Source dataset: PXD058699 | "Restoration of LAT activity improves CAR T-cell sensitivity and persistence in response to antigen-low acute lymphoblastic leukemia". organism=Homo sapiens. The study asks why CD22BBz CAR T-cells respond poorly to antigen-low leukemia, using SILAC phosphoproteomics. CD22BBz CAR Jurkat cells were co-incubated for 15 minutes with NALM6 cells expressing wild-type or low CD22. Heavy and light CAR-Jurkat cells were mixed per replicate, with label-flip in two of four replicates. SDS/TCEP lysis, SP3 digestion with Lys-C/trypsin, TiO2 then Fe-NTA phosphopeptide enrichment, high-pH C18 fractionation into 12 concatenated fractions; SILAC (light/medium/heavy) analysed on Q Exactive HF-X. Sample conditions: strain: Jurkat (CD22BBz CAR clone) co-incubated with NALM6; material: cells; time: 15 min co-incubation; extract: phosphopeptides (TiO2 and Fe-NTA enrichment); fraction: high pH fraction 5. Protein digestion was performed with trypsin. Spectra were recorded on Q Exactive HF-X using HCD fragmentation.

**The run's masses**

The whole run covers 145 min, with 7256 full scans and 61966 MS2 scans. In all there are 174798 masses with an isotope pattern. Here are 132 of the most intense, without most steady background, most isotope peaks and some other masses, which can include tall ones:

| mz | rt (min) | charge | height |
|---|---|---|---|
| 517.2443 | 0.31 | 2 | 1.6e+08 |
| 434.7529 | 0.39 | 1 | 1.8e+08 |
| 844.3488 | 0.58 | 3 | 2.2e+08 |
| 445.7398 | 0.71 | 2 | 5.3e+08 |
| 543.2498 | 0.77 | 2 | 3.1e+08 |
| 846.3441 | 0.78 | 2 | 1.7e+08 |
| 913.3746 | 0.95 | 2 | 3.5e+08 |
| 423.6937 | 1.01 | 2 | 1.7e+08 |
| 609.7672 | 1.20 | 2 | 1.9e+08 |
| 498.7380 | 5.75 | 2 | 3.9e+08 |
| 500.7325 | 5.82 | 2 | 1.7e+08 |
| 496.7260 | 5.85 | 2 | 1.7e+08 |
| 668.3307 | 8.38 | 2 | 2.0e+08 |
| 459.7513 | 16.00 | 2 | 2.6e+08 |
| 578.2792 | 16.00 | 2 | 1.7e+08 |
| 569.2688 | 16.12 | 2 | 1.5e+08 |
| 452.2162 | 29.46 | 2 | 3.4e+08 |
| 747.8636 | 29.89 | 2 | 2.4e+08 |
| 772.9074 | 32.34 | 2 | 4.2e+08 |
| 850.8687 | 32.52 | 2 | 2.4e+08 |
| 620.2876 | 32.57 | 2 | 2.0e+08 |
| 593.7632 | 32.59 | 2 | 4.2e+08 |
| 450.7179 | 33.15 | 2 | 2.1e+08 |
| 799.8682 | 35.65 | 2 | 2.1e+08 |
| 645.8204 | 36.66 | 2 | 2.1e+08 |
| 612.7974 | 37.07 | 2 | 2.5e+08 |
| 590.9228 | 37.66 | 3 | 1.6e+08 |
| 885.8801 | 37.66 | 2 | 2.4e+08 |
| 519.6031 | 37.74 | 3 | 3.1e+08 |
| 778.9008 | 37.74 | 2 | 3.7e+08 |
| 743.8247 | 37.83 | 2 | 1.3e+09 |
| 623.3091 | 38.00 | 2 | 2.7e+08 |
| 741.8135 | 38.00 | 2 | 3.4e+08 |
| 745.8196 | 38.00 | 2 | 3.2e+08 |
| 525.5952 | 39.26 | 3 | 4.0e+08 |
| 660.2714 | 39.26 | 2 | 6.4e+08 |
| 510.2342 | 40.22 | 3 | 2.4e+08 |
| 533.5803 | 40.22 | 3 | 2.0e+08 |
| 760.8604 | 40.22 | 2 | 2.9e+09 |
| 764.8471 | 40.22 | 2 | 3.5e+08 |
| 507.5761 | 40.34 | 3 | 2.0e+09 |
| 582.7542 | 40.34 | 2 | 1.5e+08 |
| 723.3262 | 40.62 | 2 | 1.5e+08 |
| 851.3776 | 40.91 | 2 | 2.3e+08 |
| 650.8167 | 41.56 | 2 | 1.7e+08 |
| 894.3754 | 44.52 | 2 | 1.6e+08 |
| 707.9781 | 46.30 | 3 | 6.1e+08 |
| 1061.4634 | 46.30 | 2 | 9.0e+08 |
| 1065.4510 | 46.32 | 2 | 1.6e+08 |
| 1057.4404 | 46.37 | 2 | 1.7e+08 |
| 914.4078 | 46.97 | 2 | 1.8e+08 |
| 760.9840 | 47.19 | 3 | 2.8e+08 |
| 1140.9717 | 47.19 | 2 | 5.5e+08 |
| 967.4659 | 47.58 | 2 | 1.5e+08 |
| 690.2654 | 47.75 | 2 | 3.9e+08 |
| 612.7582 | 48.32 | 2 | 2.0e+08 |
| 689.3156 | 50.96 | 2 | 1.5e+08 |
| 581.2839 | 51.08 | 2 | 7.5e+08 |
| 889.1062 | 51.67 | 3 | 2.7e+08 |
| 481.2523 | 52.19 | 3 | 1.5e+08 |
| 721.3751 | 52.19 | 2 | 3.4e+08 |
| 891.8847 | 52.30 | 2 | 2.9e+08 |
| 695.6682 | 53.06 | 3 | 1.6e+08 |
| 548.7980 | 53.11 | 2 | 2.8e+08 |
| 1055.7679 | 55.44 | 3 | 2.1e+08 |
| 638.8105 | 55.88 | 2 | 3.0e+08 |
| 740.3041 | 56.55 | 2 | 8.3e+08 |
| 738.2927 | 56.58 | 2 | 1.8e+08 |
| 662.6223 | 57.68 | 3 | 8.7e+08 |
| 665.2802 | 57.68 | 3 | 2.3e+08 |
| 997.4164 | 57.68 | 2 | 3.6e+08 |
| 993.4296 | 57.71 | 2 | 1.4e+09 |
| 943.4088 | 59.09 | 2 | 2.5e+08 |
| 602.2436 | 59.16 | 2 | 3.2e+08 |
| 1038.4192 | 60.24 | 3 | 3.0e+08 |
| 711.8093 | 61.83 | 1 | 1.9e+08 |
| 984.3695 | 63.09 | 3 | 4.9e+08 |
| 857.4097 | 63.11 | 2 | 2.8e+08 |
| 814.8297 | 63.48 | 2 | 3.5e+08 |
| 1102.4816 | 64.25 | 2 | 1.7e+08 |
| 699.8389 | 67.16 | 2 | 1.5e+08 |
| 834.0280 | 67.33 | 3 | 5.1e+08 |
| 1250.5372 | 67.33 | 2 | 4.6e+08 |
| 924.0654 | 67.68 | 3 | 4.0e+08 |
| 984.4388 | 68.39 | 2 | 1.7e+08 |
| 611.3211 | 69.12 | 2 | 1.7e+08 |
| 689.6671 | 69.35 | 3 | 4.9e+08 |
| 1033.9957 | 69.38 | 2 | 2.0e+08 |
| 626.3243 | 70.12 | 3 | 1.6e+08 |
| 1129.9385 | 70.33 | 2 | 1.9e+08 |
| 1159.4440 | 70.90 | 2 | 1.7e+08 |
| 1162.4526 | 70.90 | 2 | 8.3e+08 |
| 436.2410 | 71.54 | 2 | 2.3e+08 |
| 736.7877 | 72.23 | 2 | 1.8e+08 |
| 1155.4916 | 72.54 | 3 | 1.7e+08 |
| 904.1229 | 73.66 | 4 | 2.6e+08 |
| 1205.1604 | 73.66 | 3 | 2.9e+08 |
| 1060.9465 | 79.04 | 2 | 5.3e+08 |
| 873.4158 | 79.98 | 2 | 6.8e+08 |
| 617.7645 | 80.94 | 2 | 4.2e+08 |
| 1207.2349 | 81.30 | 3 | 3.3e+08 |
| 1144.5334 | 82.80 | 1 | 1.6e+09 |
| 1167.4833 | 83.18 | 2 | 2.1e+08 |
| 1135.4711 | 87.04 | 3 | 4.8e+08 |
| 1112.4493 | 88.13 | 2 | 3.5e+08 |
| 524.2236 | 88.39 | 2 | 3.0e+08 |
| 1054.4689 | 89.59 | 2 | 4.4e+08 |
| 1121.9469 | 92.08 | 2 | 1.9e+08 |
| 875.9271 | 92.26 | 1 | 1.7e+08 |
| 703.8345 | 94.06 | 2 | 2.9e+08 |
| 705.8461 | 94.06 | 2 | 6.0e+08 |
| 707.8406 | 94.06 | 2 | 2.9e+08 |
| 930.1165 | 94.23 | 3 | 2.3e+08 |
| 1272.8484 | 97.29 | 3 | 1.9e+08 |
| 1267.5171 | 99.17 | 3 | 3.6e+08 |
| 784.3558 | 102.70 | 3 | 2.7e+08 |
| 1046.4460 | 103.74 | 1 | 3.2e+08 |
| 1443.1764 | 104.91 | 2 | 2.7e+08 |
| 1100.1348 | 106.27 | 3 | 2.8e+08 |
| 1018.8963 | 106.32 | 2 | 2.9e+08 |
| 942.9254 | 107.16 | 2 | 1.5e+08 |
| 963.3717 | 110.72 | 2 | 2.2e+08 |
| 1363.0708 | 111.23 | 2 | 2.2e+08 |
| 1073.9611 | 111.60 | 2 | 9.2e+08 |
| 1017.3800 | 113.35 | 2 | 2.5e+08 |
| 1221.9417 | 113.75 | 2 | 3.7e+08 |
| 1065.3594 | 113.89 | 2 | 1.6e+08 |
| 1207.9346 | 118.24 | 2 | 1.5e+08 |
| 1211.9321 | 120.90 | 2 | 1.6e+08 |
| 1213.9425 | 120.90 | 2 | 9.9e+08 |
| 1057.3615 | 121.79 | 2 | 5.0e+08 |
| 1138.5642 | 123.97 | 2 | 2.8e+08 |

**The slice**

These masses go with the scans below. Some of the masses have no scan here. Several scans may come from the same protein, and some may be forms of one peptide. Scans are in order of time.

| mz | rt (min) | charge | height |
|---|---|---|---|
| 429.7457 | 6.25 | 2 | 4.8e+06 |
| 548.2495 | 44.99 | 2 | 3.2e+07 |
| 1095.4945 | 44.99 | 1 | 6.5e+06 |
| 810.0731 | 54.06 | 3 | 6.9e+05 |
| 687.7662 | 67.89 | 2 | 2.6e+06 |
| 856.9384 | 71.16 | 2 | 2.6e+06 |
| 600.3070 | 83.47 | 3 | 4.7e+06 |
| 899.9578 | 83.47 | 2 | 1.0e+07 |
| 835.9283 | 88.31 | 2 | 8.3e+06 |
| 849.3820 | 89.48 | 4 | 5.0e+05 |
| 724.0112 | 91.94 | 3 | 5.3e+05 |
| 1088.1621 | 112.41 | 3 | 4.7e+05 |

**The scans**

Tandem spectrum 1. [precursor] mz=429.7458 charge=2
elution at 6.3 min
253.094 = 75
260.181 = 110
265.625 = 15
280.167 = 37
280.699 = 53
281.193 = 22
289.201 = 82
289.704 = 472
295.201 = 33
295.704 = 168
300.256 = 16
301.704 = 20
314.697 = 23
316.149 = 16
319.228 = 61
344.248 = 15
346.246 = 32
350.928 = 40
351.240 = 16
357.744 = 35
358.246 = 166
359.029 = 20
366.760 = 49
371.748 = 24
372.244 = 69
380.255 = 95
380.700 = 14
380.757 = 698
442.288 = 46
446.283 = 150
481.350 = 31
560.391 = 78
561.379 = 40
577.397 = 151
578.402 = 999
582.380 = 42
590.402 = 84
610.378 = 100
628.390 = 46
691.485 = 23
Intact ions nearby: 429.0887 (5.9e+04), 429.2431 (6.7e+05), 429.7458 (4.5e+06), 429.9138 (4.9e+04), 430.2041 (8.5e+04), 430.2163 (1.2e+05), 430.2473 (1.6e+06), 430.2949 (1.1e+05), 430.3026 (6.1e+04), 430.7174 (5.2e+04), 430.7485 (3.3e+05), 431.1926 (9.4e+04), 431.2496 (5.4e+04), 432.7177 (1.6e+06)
First choice: S(+79.97)LPR(+6.02)PAK(+4.03) 0.99
Protein: Neuron navigator 1 (NAV1, Q8NEY1)
What each peak is:
319.23 → y3 +PAK(+4.03)
481.35 → y4 +R(+6.02)
578.40 → y5 +P
289.70 → y5^2
691.49 → y6 +L
346.25 → y6^2
561.38 → y5-NH3
281.19 → y5-NH3^2
280.17 → b3-H3PO4
442.29 → b4-H3PO4
610.38 → b6-H3PO4
253.09 → a2
380.76 → p-H3PO4^2
260.18 → internal PR(+6.02)

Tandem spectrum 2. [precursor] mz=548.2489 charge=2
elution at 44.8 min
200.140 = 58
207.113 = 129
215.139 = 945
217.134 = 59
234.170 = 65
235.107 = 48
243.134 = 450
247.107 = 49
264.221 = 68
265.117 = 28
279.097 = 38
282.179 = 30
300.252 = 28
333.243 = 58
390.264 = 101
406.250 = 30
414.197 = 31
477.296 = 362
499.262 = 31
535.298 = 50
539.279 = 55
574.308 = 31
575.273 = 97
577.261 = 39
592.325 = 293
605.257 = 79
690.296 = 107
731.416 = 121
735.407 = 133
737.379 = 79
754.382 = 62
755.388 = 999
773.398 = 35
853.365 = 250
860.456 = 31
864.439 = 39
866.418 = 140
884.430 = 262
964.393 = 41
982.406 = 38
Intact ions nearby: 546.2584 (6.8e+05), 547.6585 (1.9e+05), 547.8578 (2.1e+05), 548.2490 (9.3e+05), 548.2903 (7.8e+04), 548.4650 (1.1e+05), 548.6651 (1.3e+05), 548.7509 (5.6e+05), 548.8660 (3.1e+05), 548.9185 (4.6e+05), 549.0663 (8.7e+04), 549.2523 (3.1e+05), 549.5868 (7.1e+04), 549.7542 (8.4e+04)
First choice: LEYDSGS(+79.97)LK(+4.03) 0.95; else LEYDS(+79.97)GSLK(+4.03) 0.05
The peaks do not settle the modification site.
Protein: Neuron navigator 1 (NAV1, Q8NEY1)
What each peak is under the best match:
264.22 → y2 +LK(+4.03)
575.27 → y5 +SGS(+79.97)
690.30 → y6 +D
853.37 → y7 +Y
982.41 → y8 +E
243.13 → b2 +LE
333.24 → y3-H3PO4
414.20 → y3-NH3
390.26 → y4-H3PO4
477.30 → y5-H3PO4
592.33 → y6-H3PO4
755.39 → y7-H3PO4
884.43 → y8-H3PO4
964.39 → y8-H2O
215.14 → a2
499.26 → p-H3PO4^2
279.10 → internal YD

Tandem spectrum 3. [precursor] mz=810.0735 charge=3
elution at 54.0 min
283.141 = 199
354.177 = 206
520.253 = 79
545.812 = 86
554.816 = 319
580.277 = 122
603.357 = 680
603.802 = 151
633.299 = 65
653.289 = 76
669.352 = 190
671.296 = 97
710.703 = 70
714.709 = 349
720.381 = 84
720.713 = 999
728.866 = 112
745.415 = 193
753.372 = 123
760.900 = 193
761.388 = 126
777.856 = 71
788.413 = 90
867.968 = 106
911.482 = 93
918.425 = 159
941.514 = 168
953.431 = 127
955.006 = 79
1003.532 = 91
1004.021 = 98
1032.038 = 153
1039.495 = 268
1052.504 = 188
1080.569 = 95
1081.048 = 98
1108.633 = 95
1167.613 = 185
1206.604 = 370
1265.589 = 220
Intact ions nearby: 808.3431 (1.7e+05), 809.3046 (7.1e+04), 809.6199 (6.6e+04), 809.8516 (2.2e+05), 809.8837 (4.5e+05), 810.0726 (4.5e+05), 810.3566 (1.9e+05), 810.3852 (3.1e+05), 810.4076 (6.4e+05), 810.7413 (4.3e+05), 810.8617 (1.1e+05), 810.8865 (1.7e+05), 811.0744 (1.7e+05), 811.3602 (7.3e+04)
First choice: VAPGPSSGSTPGQVPGSSALSS(+79.97)PR(+6.02)R(+6.02) 0.50; else VAPGPSSGSTPGQVPGSSALS(+79.97)SPR(+6.02)R(+6.02) 0.15; else VAPGPSSGSTPGQVPGSS(+79.97)ALSSPR(+6.02)R(+6.02) 0.10; else VAPGPSSGSTPGQVPGS(+79.97)SALSSPR(+6.02)R(+6.02) 0.10
The peaks do not settle the modification site.
Protein: Neuron navigator 1 (NAV1, Q8NEY1)
What each peak is under the best match:
1206.60 → y11
603.80 → y11^2
1052.50 → y21^2
753.37 → y23^3 +PG
1108.63 → y11-H3PO4
554.82 → y11-H3PO4^2
745.42 → y15-H3PO4^2
867.97 → y18-H3PO4^2
911.48 → y19-H3PO4^2
955.01 → y20-H3PO4^2
1003.53 → y21-H3PO4^2
1032.04 → y22-H3PO4^2
1080.57 → y23-H3PO4^2
283.14 → internal PGQ

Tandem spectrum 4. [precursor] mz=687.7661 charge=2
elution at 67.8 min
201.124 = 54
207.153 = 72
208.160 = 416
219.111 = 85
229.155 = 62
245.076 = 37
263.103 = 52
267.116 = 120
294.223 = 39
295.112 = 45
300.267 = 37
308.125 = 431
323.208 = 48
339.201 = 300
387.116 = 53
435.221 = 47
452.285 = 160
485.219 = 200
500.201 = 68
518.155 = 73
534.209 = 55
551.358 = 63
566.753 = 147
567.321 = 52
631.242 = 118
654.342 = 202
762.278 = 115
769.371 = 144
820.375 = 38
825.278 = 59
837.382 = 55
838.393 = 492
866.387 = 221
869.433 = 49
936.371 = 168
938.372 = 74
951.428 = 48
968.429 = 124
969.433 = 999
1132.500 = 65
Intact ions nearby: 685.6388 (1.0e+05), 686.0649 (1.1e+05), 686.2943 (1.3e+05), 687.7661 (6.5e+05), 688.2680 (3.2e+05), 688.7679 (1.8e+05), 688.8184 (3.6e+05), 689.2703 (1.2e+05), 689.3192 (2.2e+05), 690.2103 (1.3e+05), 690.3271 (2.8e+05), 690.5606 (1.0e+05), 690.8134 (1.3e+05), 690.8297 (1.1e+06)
First choice: SGYMS(+79.97)DSDLMGK(+4.03) 0.99
Protein: Neuron navigator 1 (NAV1, Q8NEY1)
What each peak is:
208.16 → y2 +GK(+4.03)
339.20 → y3 +M
452.29 → y4 +L
654.34 → y6 +SD
769.37 → y7 +D
936.37 → y8 +S(+79.97)
534.21 → y9^2 +M
308.13 → b3 +SGY
838.39 → y8-H3PO4
969.43 → y9-H3PO4
485.22 → y9-H3PO4^2
1132.50 → y10-H3PO4
566.75 → y10-H3PO4^2
825.28 → b8-H3PO4
267.12 → internal YM-CO
295.11 → internal YM

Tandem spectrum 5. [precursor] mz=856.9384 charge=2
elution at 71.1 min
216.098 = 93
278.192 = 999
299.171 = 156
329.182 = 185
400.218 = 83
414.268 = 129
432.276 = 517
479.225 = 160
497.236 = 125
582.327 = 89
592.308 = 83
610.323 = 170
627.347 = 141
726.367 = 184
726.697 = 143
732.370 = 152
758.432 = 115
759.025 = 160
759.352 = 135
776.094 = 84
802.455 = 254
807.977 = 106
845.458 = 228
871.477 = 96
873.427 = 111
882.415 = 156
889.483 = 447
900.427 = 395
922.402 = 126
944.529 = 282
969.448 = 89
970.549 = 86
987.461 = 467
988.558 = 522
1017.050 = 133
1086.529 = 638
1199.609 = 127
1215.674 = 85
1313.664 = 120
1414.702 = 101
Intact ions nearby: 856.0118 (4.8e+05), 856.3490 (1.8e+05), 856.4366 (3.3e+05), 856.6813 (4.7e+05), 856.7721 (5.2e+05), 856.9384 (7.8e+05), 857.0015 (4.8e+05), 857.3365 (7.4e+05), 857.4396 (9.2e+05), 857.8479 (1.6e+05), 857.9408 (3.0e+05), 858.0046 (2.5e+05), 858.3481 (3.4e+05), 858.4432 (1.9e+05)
First choice: GQLTNIVSPTAATT(+79.97)PR(+6.02) 0.80; else GQLTNIVSPTAAT(+79.97)TPR(+6.02) 0.10
The peaks do not settle the modification site.
Protein: Neuron navigator 1 (NAV1, Q8NEY1)
What each peak is under the best match:
278.19 → y2 +PR(+6.02)
900.43 → y8
987.46 → y9 +S
1086.53 → y10 +V
1199.61 → y11 +I
1313.66 → y12 +N
1414.70 → y13 +T
299.17 → b3 +GQL
400.22 → b4 +T
627.35 → b6 +NI
802.46 → y8-H3PO4
882.42 → y8-H2O
889.48 → y9-H3PO4
969.45 → y9-H2O
988.56 → y10-H3PO4
1215.67 → y12-H3PO4
497.24 → b5-NH3
610.32 → b6-NH3
216.10 → internal TN
329.18 → internal LTN

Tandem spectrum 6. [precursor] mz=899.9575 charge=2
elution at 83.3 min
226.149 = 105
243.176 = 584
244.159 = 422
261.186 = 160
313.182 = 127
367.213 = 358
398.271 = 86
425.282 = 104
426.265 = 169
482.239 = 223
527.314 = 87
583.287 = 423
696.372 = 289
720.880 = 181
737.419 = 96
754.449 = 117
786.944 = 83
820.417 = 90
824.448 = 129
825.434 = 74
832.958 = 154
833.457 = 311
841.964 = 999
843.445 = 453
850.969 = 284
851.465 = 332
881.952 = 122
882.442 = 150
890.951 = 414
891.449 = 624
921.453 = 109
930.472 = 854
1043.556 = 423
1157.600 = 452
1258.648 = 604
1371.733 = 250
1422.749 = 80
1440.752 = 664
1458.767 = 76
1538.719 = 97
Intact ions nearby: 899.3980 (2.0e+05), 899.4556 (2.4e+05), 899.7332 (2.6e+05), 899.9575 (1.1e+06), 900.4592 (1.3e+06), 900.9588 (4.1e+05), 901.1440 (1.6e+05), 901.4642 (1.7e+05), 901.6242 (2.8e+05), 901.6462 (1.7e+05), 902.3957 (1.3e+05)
First choice: QK(+4.03)S(+79.97)LTNLSFLTDSEK(+4.03) 0.99
Protein: Neuron navigator 1 (NAV1, Q8NEY1)
What each peak is:
367.21 → y3 +SEK(+4.03)
482.24 → y4 +D
583.29 → y5 +T
696.37 → y6 +L
843.45 → y7 +F
930.47 → y8 +S
1043.56 → y9 +L
1157.60 → y10 +N
1258.65 → y11 +T
1371.73 → y12 +L
1538.72 → y13 +S(+79.97)
261.19 → b2 +QK(+4.03)
825.43 → y7-H2O
1440.75 → y13-H3PO4
720.88 → y13-H3PO4^2
786.94 → y14-H3PO4^2
243.18 → b2-H2O
244.16 → b2-NH3
850.97 → p-H3PO4^2
890.95 → p-H2O^2
891.45 → p-NH3^2
851.47 → p-H3PO4^2 isotope

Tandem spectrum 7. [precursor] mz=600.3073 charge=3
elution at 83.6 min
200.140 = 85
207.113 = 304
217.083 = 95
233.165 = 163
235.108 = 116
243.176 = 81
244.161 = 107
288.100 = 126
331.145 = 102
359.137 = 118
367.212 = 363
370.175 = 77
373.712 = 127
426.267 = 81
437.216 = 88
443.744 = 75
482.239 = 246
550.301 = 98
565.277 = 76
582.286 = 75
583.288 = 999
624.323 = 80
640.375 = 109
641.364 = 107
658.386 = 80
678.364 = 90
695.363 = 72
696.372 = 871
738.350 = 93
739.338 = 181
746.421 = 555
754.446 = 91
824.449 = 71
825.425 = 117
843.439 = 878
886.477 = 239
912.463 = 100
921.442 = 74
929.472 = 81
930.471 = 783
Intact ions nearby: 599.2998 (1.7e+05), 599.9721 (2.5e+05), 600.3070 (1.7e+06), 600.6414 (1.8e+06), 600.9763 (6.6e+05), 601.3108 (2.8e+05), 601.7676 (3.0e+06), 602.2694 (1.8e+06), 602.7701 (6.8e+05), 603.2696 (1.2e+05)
The same neutral mass as scan 6, at another charge and at about the same time. Recurring here: scan 6's y3, y4, y5, y6, y7 and y8.
First choice: QK(+4.03)S(+79.97)LTNLSFLTDSEK(+4.03) 0.85; else QK(+4.03)SLT(+79.97)NLSFLTDSEK(+4.03) 0.15
The peaks do not settle the modification site.
Protein: Neuron navigator 1 (NAV1, Q8NEY1)
What each peak is under the best match:
367.21 → y3 +SEK(+4.03)
482.24 → y4 +D
583.29 → y5 +T
696.37 → y6 +L
843.44 → y7 +F
930.47 → y8 +S
565.28 → y5-H2O
678.36 → y6-H2O
825.43 → y7-H2O
912.46 → y8-H2O
243.18 → b2-H2O
244.16 → b2-NH3
658.39 → b6-H3PO4
738.35 → b6-H2O
739.34 → b6-NH3
207.11 → internal SF-CO
217.08 → internal TD
235.11 → internal SF

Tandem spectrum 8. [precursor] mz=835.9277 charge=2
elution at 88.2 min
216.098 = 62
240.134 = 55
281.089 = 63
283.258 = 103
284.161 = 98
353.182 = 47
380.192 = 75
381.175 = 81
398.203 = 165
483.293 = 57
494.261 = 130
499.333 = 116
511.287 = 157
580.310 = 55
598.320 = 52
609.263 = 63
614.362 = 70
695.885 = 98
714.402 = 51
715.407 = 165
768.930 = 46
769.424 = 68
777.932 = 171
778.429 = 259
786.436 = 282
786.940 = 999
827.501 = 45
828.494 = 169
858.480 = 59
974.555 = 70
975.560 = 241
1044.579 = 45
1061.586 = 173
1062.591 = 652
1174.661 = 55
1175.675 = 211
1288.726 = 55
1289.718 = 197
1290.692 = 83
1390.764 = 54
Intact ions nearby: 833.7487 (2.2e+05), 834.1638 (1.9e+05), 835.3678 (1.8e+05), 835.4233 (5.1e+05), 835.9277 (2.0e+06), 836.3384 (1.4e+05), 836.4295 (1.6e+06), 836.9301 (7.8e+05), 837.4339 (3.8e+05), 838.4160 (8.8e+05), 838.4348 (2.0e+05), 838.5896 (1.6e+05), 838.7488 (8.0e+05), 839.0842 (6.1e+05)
First choice: S(+79.97)LTNLSFLTDSEK(+4.03)K(+4.03) 0.99
Protein: Neuron navigator 1 (NAV1, Q8NEY1)
What each peak is:
283.26 → y2 +K(+4.03)K(+4.03)
499.33 → y4 +SE
614.36 → y5 +D
715.41 → y6 +T
828.49 → y7 +L
975.56 → y8 +F
1062.59 → y9 +S
1175.68 → y10 +L
1289.72 → y11 +N
1390.76 → y12 +T
695.89 → y12^2
281.09 → b2 +S(+79.97)L
609.26 → b5 +TNL
1044.58 → y9-H2O
284.16 → b3-H3PO4
398.20 → b4-H3PO4
511.29 → b5-H3PO4
598.32 → b6-H3PO4
858.48 → b8-H3PO4
786.94 → p-H3PO4^2
216.10 → internal TN

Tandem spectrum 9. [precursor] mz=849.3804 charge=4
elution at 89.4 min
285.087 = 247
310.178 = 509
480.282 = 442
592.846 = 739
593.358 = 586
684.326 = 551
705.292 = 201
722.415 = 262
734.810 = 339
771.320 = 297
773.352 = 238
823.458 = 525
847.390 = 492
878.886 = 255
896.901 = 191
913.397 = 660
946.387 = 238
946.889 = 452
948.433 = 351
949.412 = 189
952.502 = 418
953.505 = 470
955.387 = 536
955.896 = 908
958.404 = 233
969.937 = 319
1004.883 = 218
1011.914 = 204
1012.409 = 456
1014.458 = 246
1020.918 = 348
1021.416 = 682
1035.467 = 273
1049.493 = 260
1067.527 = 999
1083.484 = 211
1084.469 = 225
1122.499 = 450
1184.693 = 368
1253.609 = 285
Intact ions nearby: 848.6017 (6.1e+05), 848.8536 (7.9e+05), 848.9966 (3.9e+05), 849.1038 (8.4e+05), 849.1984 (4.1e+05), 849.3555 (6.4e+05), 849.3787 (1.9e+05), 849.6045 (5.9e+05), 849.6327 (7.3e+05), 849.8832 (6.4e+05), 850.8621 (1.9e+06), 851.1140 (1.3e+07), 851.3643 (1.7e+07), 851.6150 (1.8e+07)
First choice: SGSFR(+6.02)DPTDDVHGS(+79.97)VLSLASSASSTYSSAEER(+6.02) 0.35; else S(+79.97)GSFR(+6.02)DPTDDVHGSVLSLASSASSTYSSAEER(+6.02) 0.20; else SGS(+79.97)FR(+6.02)DPTDDVHGSVLSLASSASSTYSSAEER(+6.02) 0.20; else SGSFR(+6.02)DPT(+79.97)DDVHGSVLSLASSASSTYSSAEER(+6.02) 0.10
The peaks do not settle the modification site.
Protein: Neuron navigator 1 (NAV1, Q8NEY1)
What each peak is under the best match:
310.18 → y2 +ER(+6.02)
684.33 → y6
847.39 → y7 +Y
948.43 → y8 +T
1035.47 → y9 +S
1122.50 → y10 +S
1084.47 → b10
878.89 → b16^2
1014.46 → b19^2 +SLA
773.35 → b15-H3PO4^2
913.40 → b17-H2O^2
969.94 → b18-H2O^2

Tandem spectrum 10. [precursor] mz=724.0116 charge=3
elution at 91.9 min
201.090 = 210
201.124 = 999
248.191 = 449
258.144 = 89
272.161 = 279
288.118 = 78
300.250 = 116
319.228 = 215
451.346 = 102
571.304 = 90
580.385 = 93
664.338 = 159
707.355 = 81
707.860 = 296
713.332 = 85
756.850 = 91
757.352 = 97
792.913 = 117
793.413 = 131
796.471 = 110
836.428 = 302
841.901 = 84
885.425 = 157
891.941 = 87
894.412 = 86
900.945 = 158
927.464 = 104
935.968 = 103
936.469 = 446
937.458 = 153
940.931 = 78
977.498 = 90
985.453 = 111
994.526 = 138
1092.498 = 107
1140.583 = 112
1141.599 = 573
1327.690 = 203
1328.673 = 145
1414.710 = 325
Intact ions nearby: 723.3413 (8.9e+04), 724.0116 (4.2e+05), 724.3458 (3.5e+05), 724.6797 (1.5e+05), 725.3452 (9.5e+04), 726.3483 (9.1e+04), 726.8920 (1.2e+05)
First choice: SLAESGLSWFS(+79.97)ESEEK(+4.03)APK(+4.03) 0.90; else SLAESGLSWFSES(+79.97)EEK(+4.03)APK(+4.03) 0.10
The peaks do not settle the modification site.
Protein: Neuron navigator 1 (NAV1, Q8NEY1)
What each peak is under the best match:
248.19 → y2 +PK(+4.03)
319.23 → y3 +A
451.35 → y4 +K(+4.03)
580.39 → y5 +E
796.47 → y7 +SE
1092.50 → y9 +S(+79.97)E
713.33 → y11^2 +WF
756.85 → y12^2 +S
841.90 → y14^2 +GL
885.43 → y15^2 +S
985.45 → y17^2 +AE
201.12 → b2 +SL
272.16 → b3 +A
994.53 → y9-H3PO4
1141.60 → y10-H3PO4
571.30 → y10-H3PO4^2
1327.69 → y11-H3PO4
664.34 → y11-H3PO4^2
1414.71 → y12-H3PO4
707.86 → y12-H3PO4^2
792.91 → y14-H3PO4^2
836.43 → y15-H3PO4^2
900.95 → y16-H3PO4^2
940.93 → y16-H2O^2
936.47 → y17-H3PO4^2
258.14 → internal SGL
288.12 → internal AES
757.35 → y12^2 isotope
793.41 → y14-H3PO4^2 isotope

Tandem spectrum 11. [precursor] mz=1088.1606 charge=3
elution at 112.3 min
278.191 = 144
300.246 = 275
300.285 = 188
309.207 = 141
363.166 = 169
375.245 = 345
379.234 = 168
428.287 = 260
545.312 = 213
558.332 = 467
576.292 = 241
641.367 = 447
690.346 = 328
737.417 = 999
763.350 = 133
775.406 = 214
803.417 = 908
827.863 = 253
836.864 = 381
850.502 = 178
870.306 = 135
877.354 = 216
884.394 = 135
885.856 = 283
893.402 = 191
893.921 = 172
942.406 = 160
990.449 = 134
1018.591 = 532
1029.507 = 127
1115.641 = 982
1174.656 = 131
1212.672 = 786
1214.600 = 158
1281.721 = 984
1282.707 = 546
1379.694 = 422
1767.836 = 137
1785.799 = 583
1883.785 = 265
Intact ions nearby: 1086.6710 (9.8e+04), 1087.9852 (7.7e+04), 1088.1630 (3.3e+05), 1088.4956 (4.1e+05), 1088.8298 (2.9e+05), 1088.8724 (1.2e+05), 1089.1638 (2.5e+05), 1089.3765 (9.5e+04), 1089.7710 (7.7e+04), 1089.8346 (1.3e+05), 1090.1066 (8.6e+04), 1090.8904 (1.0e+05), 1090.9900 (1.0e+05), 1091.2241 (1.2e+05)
First choice: HSHTIGGLPESDDQS(+79.97)ELPS(+79.97)PPALPMSLSAK(+4.03) 0.50; else HSHTIGGLPES(+79.97)DDQSELPS(+79.97)PPALPMSLSAK(+4.03) 0.40
The peaks do not settle the modification site.
Protein: Neuron navigator 1 (NAV1, Q8NEY1)
What each peak is under the best match:
309.21 → y3 +SAK(+4.03)
737.42 → y7
850.50 → y8 +L
1018.59 → y10 +PA
1115.64 → y11 +P
558.33 → y11^2
1379.69 → y13 +PS(+79.97)
690.35 → y13^2
576.29 → b5
803.42 → b8 +GGL
1029.51 → b10 +PE
885.86 → b16^2
1883.79 → b17 +L
942.41 → b17^2
1281.72 → y13-H3PO4
641.37 → y13-H3PO4^2
836.86 → b16-H3PO4^2
877.35 → b16-NH3^2
1785.80 → b17-H3PO4
893.40 → b17-H3PO4^2
379.23 → internal PPAL

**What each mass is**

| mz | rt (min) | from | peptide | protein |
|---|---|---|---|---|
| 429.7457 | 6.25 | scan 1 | S(+79.97)LPR(+6.02)PAK(+4.03) | NAV1 |
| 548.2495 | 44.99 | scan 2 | LEYDSGS(+79.97)LK(+4.03) (site uncertain) | NAV1 |
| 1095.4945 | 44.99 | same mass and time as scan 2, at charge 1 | LEYDSGS(+79.97)LK(+4.03) (site uncertain) | NAV1 |
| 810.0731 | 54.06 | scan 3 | VAPGPSSGSTPGQVPGSSALSS(+79.97)PR(+6.02)R(+6.02) (site uncertain) | NAV1 |
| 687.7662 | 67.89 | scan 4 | SGYMS(+79.97)DSDLMGK(+4.03) | NAV1 |
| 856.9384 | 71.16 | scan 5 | GQLTNIVSPTAATT(+79.97)PR(+6.02) (site uncertain) | NAV1 |
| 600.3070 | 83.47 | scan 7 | QK(+4.03)S(+79.97)LTNLSFLTDSEK(+4.03) (site uncertain) | NAV1 |
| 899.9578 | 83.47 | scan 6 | QK(+4.03)S(+79.97)LTNLSFLTDSEK(+4.03) | NAV1 |
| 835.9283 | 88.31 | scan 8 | S(+79.97)LTNLSFLTDSEK(+4.03)K(+4.03) | NAV1 |
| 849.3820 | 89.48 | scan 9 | SGSFR(+6.02)DPTDDVHGS(+79.97)VLSLASSASSTYSSAEER(+6.02) (site uncertain) | NAV1 |
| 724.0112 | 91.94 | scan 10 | SLAESGLSWFS(+79.97)ESEEK(+4.03)APK(+4.03) (site uncertain) | NAV1 |
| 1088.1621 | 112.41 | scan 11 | HSHTIGGLPESDDQS(+79.97)ELPS(+79.97)PPALPMSLSAK(+4.03) (site uncertain) | NAV1 |

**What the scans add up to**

- Scans 1, 2, 3, 4, 5, 6, 7, 8, 9, 10 and 11: 10 peptides of Neuron navigator 1 (NAV1, Q8NEY1). These scans cover residues 88-103, 387-398, 464-482, 484-492, 672-678, 963-1008, 1046-1077 and 1361-1385 of its 1877 residues.